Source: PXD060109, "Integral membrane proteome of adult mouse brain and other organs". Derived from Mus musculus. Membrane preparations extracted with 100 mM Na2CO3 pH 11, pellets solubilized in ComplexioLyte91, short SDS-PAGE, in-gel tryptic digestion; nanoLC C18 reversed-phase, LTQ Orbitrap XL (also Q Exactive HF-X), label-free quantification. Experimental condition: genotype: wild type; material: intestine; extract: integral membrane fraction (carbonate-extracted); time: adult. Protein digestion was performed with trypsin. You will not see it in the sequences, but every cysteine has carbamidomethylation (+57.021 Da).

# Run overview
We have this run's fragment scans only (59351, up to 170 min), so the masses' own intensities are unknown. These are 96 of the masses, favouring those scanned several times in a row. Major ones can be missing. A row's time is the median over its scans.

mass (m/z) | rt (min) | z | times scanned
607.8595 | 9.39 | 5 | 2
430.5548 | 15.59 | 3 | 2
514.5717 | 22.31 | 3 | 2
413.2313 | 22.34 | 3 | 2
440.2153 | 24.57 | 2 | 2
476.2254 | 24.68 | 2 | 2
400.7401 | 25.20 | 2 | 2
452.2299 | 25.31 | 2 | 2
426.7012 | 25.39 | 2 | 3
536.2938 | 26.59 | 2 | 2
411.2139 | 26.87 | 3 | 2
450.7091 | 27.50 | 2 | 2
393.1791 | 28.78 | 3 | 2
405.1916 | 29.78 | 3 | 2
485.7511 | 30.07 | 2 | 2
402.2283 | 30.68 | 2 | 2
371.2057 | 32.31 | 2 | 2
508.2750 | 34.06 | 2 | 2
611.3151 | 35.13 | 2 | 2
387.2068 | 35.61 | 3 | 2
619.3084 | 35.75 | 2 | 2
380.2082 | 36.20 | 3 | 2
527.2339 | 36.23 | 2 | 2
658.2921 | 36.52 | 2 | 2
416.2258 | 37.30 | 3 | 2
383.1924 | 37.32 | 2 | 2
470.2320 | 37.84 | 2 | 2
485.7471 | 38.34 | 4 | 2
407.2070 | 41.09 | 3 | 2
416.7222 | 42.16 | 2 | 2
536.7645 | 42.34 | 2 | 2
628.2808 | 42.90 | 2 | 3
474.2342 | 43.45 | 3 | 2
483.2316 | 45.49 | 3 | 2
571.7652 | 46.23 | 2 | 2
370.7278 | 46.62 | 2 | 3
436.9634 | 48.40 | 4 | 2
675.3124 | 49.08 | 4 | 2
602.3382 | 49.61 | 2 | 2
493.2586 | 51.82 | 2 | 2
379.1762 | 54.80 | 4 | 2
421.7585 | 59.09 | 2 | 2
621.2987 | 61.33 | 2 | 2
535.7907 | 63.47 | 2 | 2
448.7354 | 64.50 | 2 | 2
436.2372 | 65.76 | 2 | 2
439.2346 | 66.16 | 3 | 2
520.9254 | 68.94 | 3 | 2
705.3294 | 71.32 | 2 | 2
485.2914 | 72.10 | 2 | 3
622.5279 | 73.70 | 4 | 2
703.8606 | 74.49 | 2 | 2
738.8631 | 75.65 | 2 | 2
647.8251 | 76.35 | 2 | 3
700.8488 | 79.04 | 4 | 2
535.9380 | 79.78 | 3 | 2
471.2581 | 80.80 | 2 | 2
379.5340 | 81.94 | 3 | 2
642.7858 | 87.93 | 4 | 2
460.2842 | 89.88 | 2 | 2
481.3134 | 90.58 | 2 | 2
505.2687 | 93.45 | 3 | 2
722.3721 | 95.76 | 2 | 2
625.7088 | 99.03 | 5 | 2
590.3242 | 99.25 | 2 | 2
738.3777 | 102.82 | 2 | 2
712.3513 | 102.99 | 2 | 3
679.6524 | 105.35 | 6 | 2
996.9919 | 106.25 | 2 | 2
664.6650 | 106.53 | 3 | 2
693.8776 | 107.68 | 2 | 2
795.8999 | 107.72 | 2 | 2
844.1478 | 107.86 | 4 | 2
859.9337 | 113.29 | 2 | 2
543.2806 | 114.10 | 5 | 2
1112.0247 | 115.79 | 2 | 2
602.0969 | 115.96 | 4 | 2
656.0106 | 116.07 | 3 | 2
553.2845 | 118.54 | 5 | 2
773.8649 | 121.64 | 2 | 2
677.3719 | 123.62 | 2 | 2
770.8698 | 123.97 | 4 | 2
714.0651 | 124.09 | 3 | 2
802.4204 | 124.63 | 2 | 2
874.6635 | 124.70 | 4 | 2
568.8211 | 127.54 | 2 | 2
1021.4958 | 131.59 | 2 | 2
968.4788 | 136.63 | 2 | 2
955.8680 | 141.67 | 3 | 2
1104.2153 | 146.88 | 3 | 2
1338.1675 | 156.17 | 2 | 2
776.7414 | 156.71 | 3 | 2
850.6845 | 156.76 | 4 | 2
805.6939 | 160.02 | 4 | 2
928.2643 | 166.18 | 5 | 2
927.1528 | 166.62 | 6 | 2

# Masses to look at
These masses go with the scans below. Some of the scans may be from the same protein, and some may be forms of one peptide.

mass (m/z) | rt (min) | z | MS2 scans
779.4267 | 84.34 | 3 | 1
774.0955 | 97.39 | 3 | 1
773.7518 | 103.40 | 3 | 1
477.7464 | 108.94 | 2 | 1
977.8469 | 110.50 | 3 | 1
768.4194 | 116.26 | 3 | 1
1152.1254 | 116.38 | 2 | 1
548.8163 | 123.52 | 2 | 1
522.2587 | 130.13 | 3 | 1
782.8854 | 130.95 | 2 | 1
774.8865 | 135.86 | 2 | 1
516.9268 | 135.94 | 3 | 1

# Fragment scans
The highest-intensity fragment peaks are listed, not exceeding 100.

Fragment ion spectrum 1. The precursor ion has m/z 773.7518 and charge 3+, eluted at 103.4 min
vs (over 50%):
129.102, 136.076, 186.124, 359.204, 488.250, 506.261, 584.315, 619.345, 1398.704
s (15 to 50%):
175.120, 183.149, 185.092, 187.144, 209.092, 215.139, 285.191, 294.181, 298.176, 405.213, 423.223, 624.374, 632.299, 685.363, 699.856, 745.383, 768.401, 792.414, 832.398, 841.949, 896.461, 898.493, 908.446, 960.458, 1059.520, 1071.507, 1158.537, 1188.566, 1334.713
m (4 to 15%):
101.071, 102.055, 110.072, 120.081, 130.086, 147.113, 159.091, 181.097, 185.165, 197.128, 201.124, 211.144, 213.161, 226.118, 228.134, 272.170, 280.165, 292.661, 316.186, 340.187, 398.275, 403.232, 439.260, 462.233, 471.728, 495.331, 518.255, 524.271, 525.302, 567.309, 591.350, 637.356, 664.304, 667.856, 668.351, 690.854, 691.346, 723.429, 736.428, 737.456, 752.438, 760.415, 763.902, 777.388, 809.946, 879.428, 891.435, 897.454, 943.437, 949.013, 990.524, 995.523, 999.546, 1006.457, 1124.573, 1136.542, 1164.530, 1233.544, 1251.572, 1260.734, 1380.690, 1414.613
Rank 1: (-17.03)-QPITTIVGKPIEVQM(+15.99)TPQPSR
Probability: 99%
Protein: 2-acylglycerol O-acyltransferase 2 (Mogat2, Q80W94)
Peak identities: 175.120 y1, 359.204 y3, 584.315 y5, 292.661 y5++, 685.363 y6, 832.398 y7, 960.458 y8, 1059.520 y9, 1188.566 y10, 1398.704 y12, 699.856 y12++, 763.902 y13++, 792.414 y14++, 841.949 y15++, 898.493 y16++, 949.013 y17++, 999.546 y18++, 209.092 b2, 423.223 b4, 524.271 b5, 637.356 b6, 736.428 b7, 1260.734 b12, 768.401 y7-CH4SO, 896.461 y8-CH4SO, 943.437 y8-NH3, 471.728 y8-H2O++, 995.523 y9-CH4SO, 1124.573 y10-CH4SO, 1334.713 y12-CH4SO, 1380.690 y12-H2O, 667.856 y12-CH4SO++, 690.854 y12-H2O++, 691.346 y12-NH3++, 760.415 y14-CH4SO++, 809.946 y15-CH4SO++, 990.524 y18-H2O++, 405.213 b4-H2O, 506.261 b5-H2O, 619.345 b6-H2O, 181.097 a2, 294.181 a3, 183.149 internal PI-CO, 185.092 internal PS, 185.165 internal IV-CO, 186.124 internal GK, 187.144 internal IT-CO, 197.128 internal IT-H2O, 211.144 internal PI, 213.161 internal IV, 215.139 internal IT, 226.118 internal PQ, 228.134 internal VQ, 285.191 internal VGK, 298.176 internal ITT-H2O, 316.186 internal ITT, 340.187 internal PIE, 398.275 internal IVGK, 101.071 immonium Q, 102.055 immonium E, 668.351 y12-CH4SO++ 13C

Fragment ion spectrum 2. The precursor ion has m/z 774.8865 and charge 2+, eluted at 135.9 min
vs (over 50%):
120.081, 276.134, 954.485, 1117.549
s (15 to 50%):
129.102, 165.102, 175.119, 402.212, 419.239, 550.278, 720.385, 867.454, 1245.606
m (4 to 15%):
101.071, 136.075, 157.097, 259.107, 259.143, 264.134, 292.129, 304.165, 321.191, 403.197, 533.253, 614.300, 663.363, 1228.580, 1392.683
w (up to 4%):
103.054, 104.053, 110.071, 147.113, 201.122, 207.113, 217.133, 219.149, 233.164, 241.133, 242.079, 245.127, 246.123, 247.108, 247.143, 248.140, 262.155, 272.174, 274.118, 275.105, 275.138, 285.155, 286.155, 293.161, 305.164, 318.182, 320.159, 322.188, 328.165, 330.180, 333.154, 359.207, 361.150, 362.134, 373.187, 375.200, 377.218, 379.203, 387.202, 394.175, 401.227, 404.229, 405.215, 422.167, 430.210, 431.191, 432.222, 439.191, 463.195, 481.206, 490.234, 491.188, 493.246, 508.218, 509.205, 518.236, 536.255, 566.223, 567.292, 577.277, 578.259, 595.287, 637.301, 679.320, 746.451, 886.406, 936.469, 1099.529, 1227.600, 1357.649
Rank 1: GVFQYSFGLMPFR
Probability: 99%
Protein: 2-acylglycerol O-acyltransferase 2 (Mogat2, Q80W94)
Peak identities: 175.119 y1, 322.188 y2, 419.239 y3, 550.278 y4, 663.363 y5, 720.385 y6, 867.454 y7, 954.485 y8, 1117.549 y9, 1245.606 y10, 1392.683 y11, 157.097 b2, 304.165 b3, 432.222 b4, 595.287 b5, 886.406 b8, 305.164 y2-NH3, 401.227 y3-H2O, 402.212 y3-NH3, 533.253 y4-NH3, 936.469 y8-H2O, 1099.529 y9-H2O, 1228.580 y10-NH3, 614.300 y10-H2O++, 286.155 b3-H2O, 577.277 b5-H2O, 578.259 b5-NH3, 129.102 a2, 404.229 a4, 567.292 a5, 217.133 internal PF-CO, 219.149 internal VF-CO, 245.127 internal PF, 247.143 internal VF, 248.140 internal FQ-CO, 264.134 internal QY-CO, 276.134 internal FQ, 292.129 internal QY, 318.182 internal FGL, 375.200 internal VFQ, 405.215 internal SFGL, 101.071 immonium Q, 104.053 immonium M, 120.081 immonium F, 136.075 immonium Y

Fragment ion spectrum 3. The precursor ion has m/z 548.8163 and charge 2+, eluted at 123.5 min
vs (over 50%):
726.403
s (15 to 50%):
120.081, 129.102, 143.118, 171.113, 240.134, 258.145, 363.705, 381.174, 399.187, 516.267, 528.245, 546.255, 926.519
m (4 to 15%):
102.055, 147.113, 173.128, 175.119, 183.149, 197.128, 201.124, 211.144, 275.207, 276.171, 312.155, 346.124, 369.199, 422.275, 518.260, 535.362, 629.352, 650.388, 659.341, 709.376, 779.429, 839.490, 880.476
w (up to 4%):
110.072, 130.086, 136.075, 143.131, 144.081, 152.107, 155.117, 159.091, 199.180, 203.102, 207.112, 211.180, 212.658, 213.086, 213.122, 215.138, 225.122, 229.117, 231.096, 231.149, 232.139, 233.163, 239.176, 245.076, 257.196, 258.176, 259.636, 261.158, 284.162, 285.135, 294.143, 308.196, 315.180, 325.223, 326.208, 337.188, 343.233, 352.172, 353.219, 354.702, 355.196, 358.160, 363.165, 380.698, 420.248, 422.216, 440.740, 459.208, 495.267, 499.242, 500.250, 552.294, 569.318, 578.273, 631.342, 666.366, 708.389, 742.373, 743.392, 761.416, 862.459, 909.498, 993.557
Rank 1: GISLPLFHGR
Probability: 99%
Protein: 2-acylglycerol O-acyltransferase 2 (Mogat2, Q80W94)
Peak identities: 175.119 y1, 232.139 y2, 369.199 y3, 516.267 y4, 629.352 y5, 315.180 y5++, 726.403 y6, 363.705 y6++, 839.490 y7, 420.248 y7++, 926.519 y8, 171.113 b2, 258.145 b3, 352.172 y3-NH3, 499.242 y4-NH3, 709.376 y6-NH3, 355.196 y6-NH3++, 909.498 y8-NH3, 240.134 b3-H2O, 353.219 b4-H2O, 143.118 a2, 173.128 internal IS-CO, 183.149 internal LP-CO, 201.124 internal IS, 211.144 internal LP, 233.163 internal LF-CO, 261.158 internal LF, 285.135 internal FH, 552.294 internal PLFHG, 110.072 immonium H, 120.081 immonium F

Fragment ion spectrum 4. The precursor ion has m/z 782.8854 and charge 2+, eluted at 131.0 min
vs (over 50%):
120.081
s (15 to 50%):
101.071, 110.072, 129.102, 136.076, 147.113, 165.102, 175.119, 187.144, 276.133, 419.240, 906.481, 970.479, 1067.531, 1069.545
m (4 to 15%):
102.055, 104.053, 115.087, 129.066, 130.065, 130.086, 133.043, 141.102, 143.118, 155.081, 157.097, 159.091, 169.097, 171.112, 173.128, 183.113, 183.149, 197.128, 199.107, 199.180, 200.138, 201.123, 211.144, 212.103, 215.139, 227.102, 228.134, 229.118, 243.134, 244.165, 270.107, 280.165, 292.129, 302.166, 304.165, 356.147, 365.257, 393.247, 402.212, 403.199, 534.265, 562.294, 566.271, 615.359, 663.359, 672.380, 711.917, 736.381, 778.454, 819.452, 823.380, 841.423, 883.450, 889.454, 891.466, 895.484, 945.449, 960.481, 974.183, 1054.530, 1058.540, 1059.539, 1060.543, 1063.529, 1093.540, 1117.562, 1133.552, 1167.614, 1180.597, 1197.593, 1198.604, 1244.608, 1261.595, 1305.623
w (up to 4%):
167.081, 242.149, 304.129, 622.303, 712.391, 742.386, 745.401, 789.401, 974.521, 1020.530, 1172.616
Compared with scan 2, this peptide measures about 16.00 Da heavier. The peaks in common include that scan's b2, b3, y1 and y3. Moved by the same mass: scan 2's y4 to 566.271, y6 to 736.381, y7 to 883.450, y8 to 970.479, y9 to 1133.552.
Rank 1: GVFQYSFGLM(+15.99)PFR
Probability: 99%
Protein: 2-acylglycerol O-acyltransferase 2 (Mogat2, Q80W94)
Peak identities: 175.119 y1, 419.240 y3, 566.271 y4, 736.381 y6, 883.450 y7, 970.479 y8, 1133.552 y9, 1261.595 y10, 157.097 b2, 304.165 b3, 402.212 y3-NH3, 615.359 y5-CH4SO, 672.380 y6-CH4SO, 819.452 y7-CH4SO, 906.481 y8-CH4SO, 1069.545 y9-CH4SO, 622.303 y10-H2O++, 129.102 a2, 292.129 internal SFG, 101.071 immonium Q, 104.053 immonium M, 120.081 immonium F, 136.076 immonium Y

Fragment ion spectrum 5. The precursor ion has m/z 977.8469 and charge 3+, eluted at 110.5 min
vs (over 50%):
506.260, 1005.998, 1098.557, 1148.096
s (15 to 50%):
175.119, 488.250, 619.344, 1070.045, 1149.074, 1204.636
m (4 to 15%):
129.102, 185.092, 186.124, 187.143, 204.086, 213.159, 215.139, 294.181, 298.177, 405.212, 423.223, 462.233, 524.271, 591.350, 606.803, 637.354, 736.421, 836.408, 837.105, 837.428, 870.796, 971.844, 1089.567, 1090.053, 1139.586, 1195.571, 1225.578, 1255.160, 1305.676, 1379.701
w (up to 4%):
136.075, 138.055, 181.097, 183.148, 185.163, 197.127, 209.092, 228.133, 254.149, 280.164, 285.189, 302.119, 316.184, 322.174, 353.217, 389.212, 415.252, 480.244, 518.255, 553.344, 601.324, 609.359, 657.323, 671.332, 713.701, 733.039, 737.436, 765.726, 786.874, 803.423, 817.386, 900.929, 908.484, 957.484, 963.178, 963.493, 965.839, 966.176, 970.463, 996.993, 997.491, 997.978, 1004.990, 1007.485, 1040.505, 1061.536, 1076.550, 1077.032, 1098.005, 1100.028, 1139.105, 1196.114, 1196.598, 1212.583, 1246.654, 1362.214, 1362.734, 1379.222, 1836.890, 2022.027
Relative to scan 1, this peptide measures about 612.29 Da heavier. Shared peaks include scan 1's b2, b4, b5, b6, b7 and y1. Shifted by that mass, divided by the ion's charge: that scan's y12++ to 1005.998 (y17++ here), y13++ to 1070.045 (y18++ here), y14++ to 1098.557 (y19++ here), y15++ to 1148.096 (y20++ here), y16++ to 1204.636 (y21++ here).
Rank 1: (-17.03)-QPITTIVGKPIEVQMTPQPSREEVDR
Probability: 99%
Protein: 2-acylglycerol O-acyltransferase 2 (Mogat2, Q80W94)
Peak identities: 175.119 y1, 389.212 y3, 518.255 y4, 1212.583 y10, 606.803 y10++, 657.323 y11++, 786.874 y13++, 836.408 y14++, 900.929 y15++, 957.484 y16++, 1005.998 y17++, 1070.045 y18++, 1098.557 y19++, 1148.096 y20++, 1204.636 y21++, 1255.160 y22++, 1305.676 y23++, 1362.214 y24++, 908.484 y24+++, 209.092 b2, 322.174 b3, 423.223 b4, 524.271 b5, 637.354 b6, 736.421 b7, 1379.222 b25++, 970.463 y8-NH3, 1195.571 y10-NH3, 996.993 y17-H2O++, 997.491 y17-NH3++, 1061.536 y18-NH3++, 1089.567 y19-H2O++, 1090.053 y19-NH3++, 1139.586 y20-NH3++, 1196.114 y21-NH3++, 1246.654 y22-NH3++, 405.212 b4-H2O, 506.260 b5-H2O, 619.344 b6-H2O, 181.097 a2, 294.181 a3, 609.359 a6, 971.844 prec-H2O+++, 185.092 internal PS, 185.163 internal IV-CO, 186.124 internal GK, 187.143 internal IT-CO, 197.127 internal IT-H2O, 213.159 internal IV, 215.139 internal IT, 228.133 internal VQ, 285.189 internal VGK, 298.177 internal ITT-H2O, 316.184 internal ITT, 415.252 internal TTIV

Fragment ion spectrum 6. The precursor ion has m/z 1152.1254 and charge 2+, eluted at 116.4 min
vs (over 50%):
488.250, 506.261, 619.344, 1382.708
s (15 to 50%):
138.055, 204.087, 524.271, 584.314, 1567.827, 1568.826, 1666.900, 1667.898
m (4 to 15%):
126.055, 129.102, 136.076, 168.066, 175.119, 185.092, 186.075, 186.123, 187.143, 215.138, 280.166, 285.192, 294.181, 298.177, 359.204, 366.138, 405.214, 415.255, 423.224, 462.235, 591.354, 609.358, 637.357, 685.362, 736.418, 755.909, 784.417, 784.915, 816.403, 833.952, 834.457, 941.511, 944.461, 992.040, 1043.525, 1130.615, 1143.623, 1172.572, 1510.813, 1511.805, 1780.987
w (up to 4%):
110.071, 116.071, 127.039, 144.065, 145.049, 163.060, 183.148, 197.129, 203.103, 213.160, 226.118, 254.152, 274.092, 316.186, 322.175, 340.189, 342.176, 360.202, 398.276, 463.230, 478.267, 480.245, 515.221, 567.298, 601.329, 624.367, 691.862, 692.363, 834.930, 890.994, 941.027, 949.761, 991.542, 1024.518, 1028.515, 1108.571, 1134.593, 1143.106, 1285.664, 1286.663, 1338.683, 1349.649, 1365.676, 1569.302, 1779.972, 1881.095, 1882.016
Compared with scan 1, the neutral mass is about 16.00 Da lighter. Shared peaks include scan 1's b4, b5, b6, b7, y1, y3, y5 and y6. Shifted by that mass: scan 1's y7 to 816.403, y8 to 944.461, y9 to 1043.525, y10 to 1172.572, y12 to 1382.708.
Rank 1: (-17.03)-QPITTIVGKPIEVQMTPQPSR
Probability: 99%
Protein: 2-acylglycerol O-acyltransferase 2 (Mogat2, Q80W94)
Peak identities: 175.119 y1, 359.204 y3, 584.314 y5, 685.362 y6, 816.403 y7, 944.461 y8, 1043.525 y9, 1172.572 y10, 1285.664 y11, 1382.708 y12, 691.862 y12++, 1510.813 y13, 755.909 y13++, 1567.827 y14, 784.417 y14++, 1666.900 y15, 833.952 y15++, 1779.972 y16, 991.542 y18++, 322.175 b3, 423.224 b4, 524.271 b5, 637.357 b6, 736.418 b7, 342.176 y3-NH3, 1365.676 y12-NH3, 405.214 b4-H2O, 506.261 b5-H2O, 619.344 b6-H2O, 294.181 a3, 609.358 a6, 185.092 internal PS, 186.123 internal GK, 187.143 internal IT-CO, 197.129 internal IT-H2O, 203.103 internal TT, 213.160 internal IV, 215.138 internal IT, 226.118 internal PQ, 285.192 internal VGK, 298.177 internal ITT-H2O, 316.186 internal ITT, 340.189 internal PIE, 398.276 internal IVGK, 415.255 internal TTIV, 692.363 y12++ 13C, 784.915 y14++ 13C, 834.457 y15++ 13C, 992.040 y18++ 13C, 1286.663 y11 13C, 1511.805 y13 13C, 1568.826 y14 13C, 1667.898 y15 13C, 1780.987 y16 13C

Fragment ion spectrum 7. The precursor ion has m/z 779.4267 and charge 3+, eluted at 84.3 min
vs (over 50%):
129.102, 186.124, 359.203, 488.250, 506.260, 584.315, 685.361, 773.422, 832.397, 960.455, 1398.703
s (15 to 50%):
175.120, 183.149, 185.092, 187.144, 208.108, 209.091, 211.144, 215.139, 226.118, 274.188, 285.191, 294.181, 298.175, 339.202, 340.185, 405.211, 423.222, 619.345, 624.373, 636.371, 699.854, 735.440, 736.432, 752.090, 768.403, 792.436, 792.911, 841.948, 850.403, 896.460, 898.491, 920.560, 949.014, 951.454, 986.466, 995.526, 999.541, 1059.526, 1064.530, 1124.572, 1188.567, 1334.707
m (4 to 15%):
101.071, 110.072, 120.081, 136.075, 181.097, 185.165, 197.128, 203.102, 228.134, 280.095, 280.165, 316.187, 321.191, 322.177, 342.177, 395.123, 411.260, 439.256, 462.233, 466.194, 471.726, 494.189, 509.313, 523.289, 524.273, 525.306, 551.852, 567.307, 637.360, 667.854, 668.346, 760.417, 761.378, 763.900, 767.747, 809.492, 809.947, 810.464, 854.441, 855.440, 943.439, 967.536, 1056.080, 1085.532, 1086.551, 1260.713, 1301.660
Against scan 1, the neutral mass is about 17.02 Da heavier. Recurring here: that scan's y10, y12, y12++, y13++, y15++, y16++, y17++ and y18++. Moved by the same mass: that scan's b2 to 226.118.
Rank 1: QPITTIVGKPIEVQM(+15.99)TPQPSR
Probability: 99%
Protein: 2-acylglycerol O-acyltransferase 2 (Mogat2, Q80W94)
Peak identities: 175.120 y1, 359.203 y3, 584.315 y5, 685.361 y6, 832.397 y7, 960.455 y8, 1059.526 y9, 1188.567 y10, 1301.660 y11, 1398.703 y12, 699.854 y12++, 763.900 y13++, 841.948 y15++, 898.491 y16++, 949.014 y17++, 999.541 y18++, 1056.080 y19++, 226.118 b2, 339.202 b3, 810.464 b8, 342.177 y3-NH3, 768.403 y7-CH4SO, 896.460 y8-CH4SO, 471.726 y8-H2O++, 995.526 y9-CH4SO, 1124.572 y10-CH4SO, 1334.707 y12-CH4SO, 667.854 y12-CH4SO++, 809.947 y15-CH4SO++, 967.536 y18-CH4SO++, 208.108 b2-H2O, 209.091 b2-NH3, 321.191 b3-H2O, 322.177 b3-NH3, 423.222 b4-NH3, 523.289 b5-H2O, 524.273 b5-NH3, 636.371 b6-H2O, 637.360 b6-NH3, 735.440 b7-H2O, 920.560 b9-H2O, 509.313 b10-H2O++, 1260.713 b12-NH3, 101.071 a1, 773.422 prec-H2O+++, 183.149 internal PI-CO, 185.092 internal PS, 186.124 internal GK, 187.144 internal IT-CO, 197.128 internal IT-H2O, 203.102 internal TT, 211.144 internal PI, 215.139 internal IT, 228.134 internal VQ, 285.191 internal VGK, 298.175 internal ITT-H2O, 316.187 internal ITT, 340.185 internal PIE, 439.256 internal PIEV

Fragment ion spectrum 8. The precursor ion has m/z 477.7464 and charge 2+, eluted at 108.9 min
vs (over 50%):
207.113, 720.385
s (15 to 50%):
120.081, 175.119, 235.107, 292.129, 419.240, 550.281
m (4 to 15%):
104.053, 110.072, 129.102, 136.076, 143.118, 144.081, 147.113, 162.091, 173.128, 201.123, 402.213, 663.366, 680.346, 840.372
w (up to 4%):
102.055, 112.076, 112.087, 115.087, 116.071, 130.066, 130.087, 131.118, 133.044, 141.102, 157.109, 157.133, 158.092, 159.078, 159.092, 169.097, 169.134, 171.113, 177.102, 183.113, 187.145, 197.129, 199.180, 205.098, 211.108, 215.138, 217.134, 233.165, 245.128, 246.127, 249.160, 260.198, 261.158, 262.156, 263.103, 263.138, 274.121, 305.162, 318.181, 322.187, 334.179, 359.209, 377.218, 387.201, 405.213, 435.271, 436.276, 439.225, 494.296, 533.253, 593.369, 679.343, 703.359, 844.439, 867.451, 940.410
Relative to scan 2, this peptide measures about 594.28 Da lighter. Shared peaks include scan 2's y1, y2, y3, y4, y5, y6 and y7. Moved by the same mass: that scan's b8 to 292.129 (b3 here).
Rank 1: SFGLMPFR
Probability: 99%
Protein: 2-acylglycerol O-acyltransferase 2 (Mogat2, Q80W94)
Peak identities: 175.119 y1, 322.187 y2, 419.240 y3, 550.281 y4, 663.366 y5, 720.385 y6, 867.451 y7, 235.107 b2, 292.129 b3, 405.213 b4, 157.109 y1-H2O, 158.092 y1-NH3, 305.162 y2-NH3, 402.213 y3-NH3, 533.253 y4-NH3, 703.359 y6-NH3, 274.121 b3-H2O, 387.201 b4-H2O, 207.113 a2, 377.218 a4, 143.118 internal GL-CO, 171.113 internal GL, 177.102 internal FG-CO, 205.098 internal FG, 217.134 internal PF-CO, 245.128 internal PF, 318.181 internal FGL, 104.053 immonium M, 112.087 immonium R-NH3, 120.081 immonium F

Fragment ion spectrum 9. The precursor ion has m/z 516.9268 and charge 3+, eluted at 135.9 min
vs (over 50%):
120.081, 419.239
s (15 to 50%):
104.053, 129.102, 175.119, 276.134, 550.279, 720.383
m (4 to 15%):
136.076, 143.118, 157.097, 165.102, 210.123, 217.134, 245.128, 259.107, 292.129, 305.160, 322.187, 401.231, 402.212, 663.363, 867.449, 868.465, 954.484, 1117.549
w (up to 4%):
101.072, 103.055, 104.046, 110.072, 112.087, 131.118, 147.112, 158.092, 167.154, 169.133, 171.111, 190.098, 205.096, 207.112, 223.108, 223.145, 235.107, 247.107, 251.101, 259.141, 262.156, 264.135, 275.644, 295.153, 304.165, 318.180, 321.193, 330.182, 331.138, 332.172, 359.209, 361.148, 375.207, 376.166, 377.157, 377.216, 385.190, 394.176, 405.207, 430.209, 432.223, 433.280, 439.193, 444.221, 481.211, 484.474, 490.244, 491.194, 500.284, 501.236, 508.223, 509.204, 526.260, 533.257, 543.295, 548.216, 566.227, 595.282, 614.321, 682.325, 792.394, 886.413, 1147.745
Same neutral mass as scan 2, at another charge and at about the same time. Shared peaks include that scan's y2, y3, y4, y5, y6, y7, y8 and y9.
Rank 1: GVFQYSFGLMPFR
Probability: 99%
Protein: 2-acylglycerol O-acyltransferase 2 (Mogat2, Q80W94)
Peak identities: 175.119 y1, 322.187 y2, 419.239 y3, 210.123 y3++, 550.279 y4, 275.644 y4++, 663.363 y5, 720.383 y6, 867.449 y7, 954.484 y8, 1117.549 y9, 157.097 b2, 304.165 b3, 432.223 b4, 595.282 b5, 682.325 b6, 886.413 b8, 158.092 y1-NH3, 305.160 y2-NH3, 401.231 y3-H2O, 402.212 y3-NH3, 533.257 y4-NH3, 129.102 a2, 143.118 internal GL-CO, 171.111 internal GL, 205.096 internal FG, 207.112 internal SF-CO, 217.134 internal PF-CO, 223.108 internal YS-CO, 235.107 internal SF, 245.128 internal PF, 251.101 internal YS, 264.135 internal QY-CO, 276.134 internal FQ, 292.129 internal QY, 318.180 internal FGL, 376.166 internal MPF, 101.072 immonium Q, 104.053 immonium M, 112.087 immonium R-NH3, 120.081 immonium F, 136.076 immonium Y

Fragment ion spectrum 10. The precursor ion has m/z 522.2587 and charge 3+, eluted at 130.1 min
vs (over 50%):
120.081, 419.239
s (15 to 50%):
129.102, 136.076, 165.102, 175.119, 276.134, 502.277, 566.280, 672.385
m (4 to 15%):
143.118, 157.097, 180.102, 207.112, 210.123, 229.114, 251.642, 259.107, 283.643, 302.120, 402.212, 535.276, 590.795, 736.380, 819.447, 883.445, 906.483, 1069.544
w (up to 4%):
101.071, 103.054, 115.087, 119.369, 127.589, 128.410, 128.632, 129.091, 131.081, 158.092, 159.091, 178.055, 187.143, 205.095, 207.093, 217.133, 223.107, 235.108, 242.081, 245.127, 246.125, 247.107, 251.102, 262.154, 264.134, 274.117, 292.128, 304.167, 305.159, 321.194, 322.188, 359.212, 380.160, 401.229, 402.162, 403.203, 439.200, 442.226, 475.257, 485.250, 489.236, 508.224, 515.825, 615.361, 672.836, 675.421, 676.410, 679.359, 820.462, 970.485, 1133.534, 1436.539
Same neutral mass as scan 4, at another charge. The peaks in common include scan 4's b3, y1, y3, y4, y6, y7, y8 and y9.
Rank 1: GVFQYSFGLM(+15.99)PFR
Probability: 99%
Protein: 2-acylglycerol O-acyltransferase 2 (Mogat2, Q80W94)
Peak identities: 175.119 y1, 322.188 y2, 419.239 y3, 210.123 y3++, 566.280 y4, 283.643 y4++, 679.359 y5, 736.380 y6, 883.445 y7, 442.226 y7++, 970.485 y8, 1133.534 y9, 157.097 b2, 304.167 b3, 158.092 y1-NH3, 305.159 y2-NH3, 401.229 y3-H2O, 402.212 y3-NH3, 502.277 y4-CH4SO, 251.642 y4-CH4SO++, 615.361 y5-CH4SO, 672.385 y6-CH4SO, 819.447 y7-CH4SO, 906.483 y8-CH4SO, 1069.544 y9-CH4SO, 129.102 a2, 205.095 internal FG, 207.112 internal SF-CO, 217.133 internal PF-CO, 223.107 internal YS-CO, 235.108 internal SF, 245.127 internal PF, 251.102 internal YS, 264.134 internal QY-CO, 276.134 internal FQ, 292.128 internal QY, 439.200 internal FQY, 101.071 immonium Q, 120.081 immonium F, 136.076 immonium Y

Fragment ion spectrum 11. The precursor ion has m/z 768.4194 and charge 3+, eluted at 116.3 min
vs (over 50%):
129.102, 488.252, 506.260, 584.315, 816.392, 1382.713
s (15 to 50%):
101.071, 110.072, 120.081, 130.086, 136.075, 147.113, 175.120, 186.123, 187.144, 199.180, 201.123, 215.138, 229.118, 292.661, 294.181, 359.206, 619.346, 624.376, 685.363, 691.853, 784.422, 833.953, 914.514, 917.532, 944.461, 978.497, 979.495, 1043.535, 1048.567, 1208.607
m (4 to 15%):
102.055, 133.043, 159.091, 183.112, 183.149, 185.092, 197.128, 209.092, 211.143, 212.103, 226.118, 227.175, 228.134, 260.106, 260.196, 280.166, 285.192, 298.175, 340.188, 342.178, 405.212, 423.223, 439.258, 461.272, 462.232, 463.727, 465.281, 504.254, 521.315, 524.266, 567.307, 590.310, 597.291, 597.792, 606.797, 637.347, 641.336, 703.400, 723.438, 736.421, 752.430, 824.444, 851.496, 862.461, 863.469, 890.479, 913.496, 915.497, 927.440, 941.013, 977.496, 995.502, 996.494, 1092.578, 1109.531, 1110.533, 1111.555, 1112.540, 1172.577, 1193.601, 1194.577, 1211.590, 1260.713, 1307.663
The same neutral mass as scan 6, in a different charge state and at about the same time. Shared peaks include that scan's y7, y8, y9, y10, y12, y12++, y14++ and y15++.
Rank 1: (-17.03)-QPITTIVGKPIEVQMTPQPSR
Probability: 99%
Protein: 2-acylglycerol O-acyltransferase 2 (Mogat2, Q80W94)
Peak identities: 175.120 y1, 359.206 y3, 584.315 y5, 292.661 y5++, 685.363 y6, 816.392 y7, 944.461 y8, 1043.535 y9, 1172.577 y10, 1382.713 y12, 691.853 y12++, 784.422 y14++, 833.953 y15++, 890.479 y16++, 941.013 y17++, 209.092 b2, 423.223 b4, 524.266 b5, 637.347 b6, 736.421 b7, 461.272 b9++, 1260.713 b12, 342.178 y3-NH3, 927.440 y8-NH3, 463.727 y8-H2O++, 405.212 b4-H2O, 506.260 b5-H2O, 619.346 b6-H2O, 294.181 a3, 285.192 internal VGK, 340.188 internal PIE, 439.258 internal PIEV, 101.071 immonium Q, 102.055 immonium E

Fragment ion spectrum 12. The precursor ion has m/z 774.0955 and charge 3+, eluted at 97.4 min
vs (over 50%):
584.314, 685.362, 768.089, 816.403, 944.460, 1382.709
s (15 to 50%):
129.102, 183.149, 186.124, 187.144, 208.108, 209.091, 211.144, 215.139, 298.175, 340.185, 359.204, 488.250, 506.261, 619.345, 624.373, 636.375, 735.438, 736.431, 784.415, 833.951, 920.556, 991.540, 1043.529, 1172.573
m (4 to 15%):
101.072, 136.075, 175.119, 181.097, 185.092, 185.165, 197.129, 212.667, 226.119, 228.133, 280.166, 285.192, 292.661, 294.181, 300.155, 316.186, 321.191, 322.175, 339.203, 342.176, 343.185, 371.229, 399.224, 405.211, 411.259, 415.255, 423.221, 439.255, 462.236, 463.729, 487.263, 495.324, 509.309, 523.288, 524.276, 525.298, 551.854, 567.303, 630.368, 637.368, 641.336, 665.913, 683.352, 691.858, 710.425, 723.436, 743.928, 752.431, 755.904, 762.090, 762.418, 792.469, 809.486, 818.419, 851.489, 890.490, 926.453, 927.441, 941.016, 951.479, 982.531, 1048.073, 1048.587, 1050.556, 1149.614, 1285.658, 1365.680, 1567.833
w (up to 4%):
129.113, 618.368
Against scan 7, this peptide measures about 15.99 Da lighter. Shared peaks include scan 7's b2, b3, y1, y3, y5 and y6. Shifted by that mass: scan 7's y7 to 816.403, y8 to 944.460, y9 to 1043.529, y10 to 1172.573, y11 to 1285.658.
Rank 1: QPITTIVGKPIEVQMTPQPSR
Probability: 99%
Protein: 2-acylglycerol O-acyltransferase 2 (Mogat2, Q80W94)
Peak identities: 175.119 y1, 359.204 y3, 487.263 y4, 584.314 y5, 292.661 y5++, 685.362 y6, 343.185 y6++, 816.403 y7, 944.460 y8, 1043.529 y9, 1172.573 y10, 1285.658 y11, 1382.709 y12, 691.858 y12++, 755.904 y13++, 1567.833 y14, 784.415 y14++, 833.951 y15++, 890.490 y16++, 941.016 y17++, 991.540 y18++, 1048.073 y19++, 226.119 b2, 339.203 b3, 342.176 y3-NH3, 926.453 y8-H2O, 927.441 y8-NH3, 463.729 y8-H2O++, 1365.680 y12-NH3, 982.531 y18-H2O++, 208.108 b2-H2O, 209.091 b2-NH3, 321.191 b3-H2O, 322.175 b3-NH3, 423.221 b4-NH3, 523.288 b5-H2O, 524.276 b5-NH3, 636.375 b6-H2O, 735.438 b7-H2O, 792.469 b8-H2O, 920.556 b9-H2O, 509.309 b10-H2O++, 630.368 b12-H2O++, 743.928 b14-H2O++, 101.072 a1, 768.089 prec-H2O+++, 183.149 internal PI-CO, 185.092 internal PS, 186.124 internal GK, 187.144 internal IT-CO, 197.129 internal IT-H2O, 211.144 internal PI, 215.139 internal IT, 228.133 internal VQ, 285.192 internal VGK, 298.175 internal ITT-H2O, 316.186 internal ITT, 340.185 internal PIE, 371.229 internal TIVG, 415.255 internal TTIV, 439.255 internal PIEV, 129.113 immonium R

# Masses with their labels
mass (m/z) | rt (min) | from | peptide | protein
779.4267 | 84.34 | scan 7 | QPITTIVGKPIEVQM(+15.99)TPQPSR | Mogat2
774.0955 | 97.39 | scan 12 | QPITTIVGKPIEVQMTPQPSR | Mogat2
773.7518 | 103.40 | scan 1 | (-17.03)-QPITTIVGKPIEVQM(+15.99)TPQPSR | Mogat2
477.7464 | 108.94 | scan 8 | SFGLMPFR | Mogat2
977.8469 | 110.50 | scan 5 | (-17.03)-QPITTIVGKPIEVQMTPQPSREEVDR | Mogat2
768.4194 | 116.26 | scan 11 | (-17.03)-QPITTIVGKPIEVQMTPQPSR | Mogat2
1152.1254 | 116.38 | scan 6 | (-17.03)-QPITTIVGKPIEVQMTPQPSR | Mogat2
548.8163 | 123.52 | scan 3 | GISLPLFHGR | Mogat2
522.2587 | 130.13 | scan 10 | GVFQYSFGLM(+15.99)PFR | Mogat2
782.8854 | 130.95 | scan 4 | GVFQYSFGLM(+15.99)PFR | Mogat2
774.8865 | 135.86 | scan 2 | GVFQYSFGLMPFR | Mogat2
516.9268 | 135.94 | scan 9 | GVFQYSFGLMPFR | Mogat2

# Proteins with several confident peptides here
- Scans 1, 2, 3, 4, 5, 6, 7, 8, 9, 10, 11 and 12: 5 peptides of 2-acylglycerol O-acyltransferase 2 (Mogat2, Q80W94). These scans cover residues 255-303 of its 334 residues.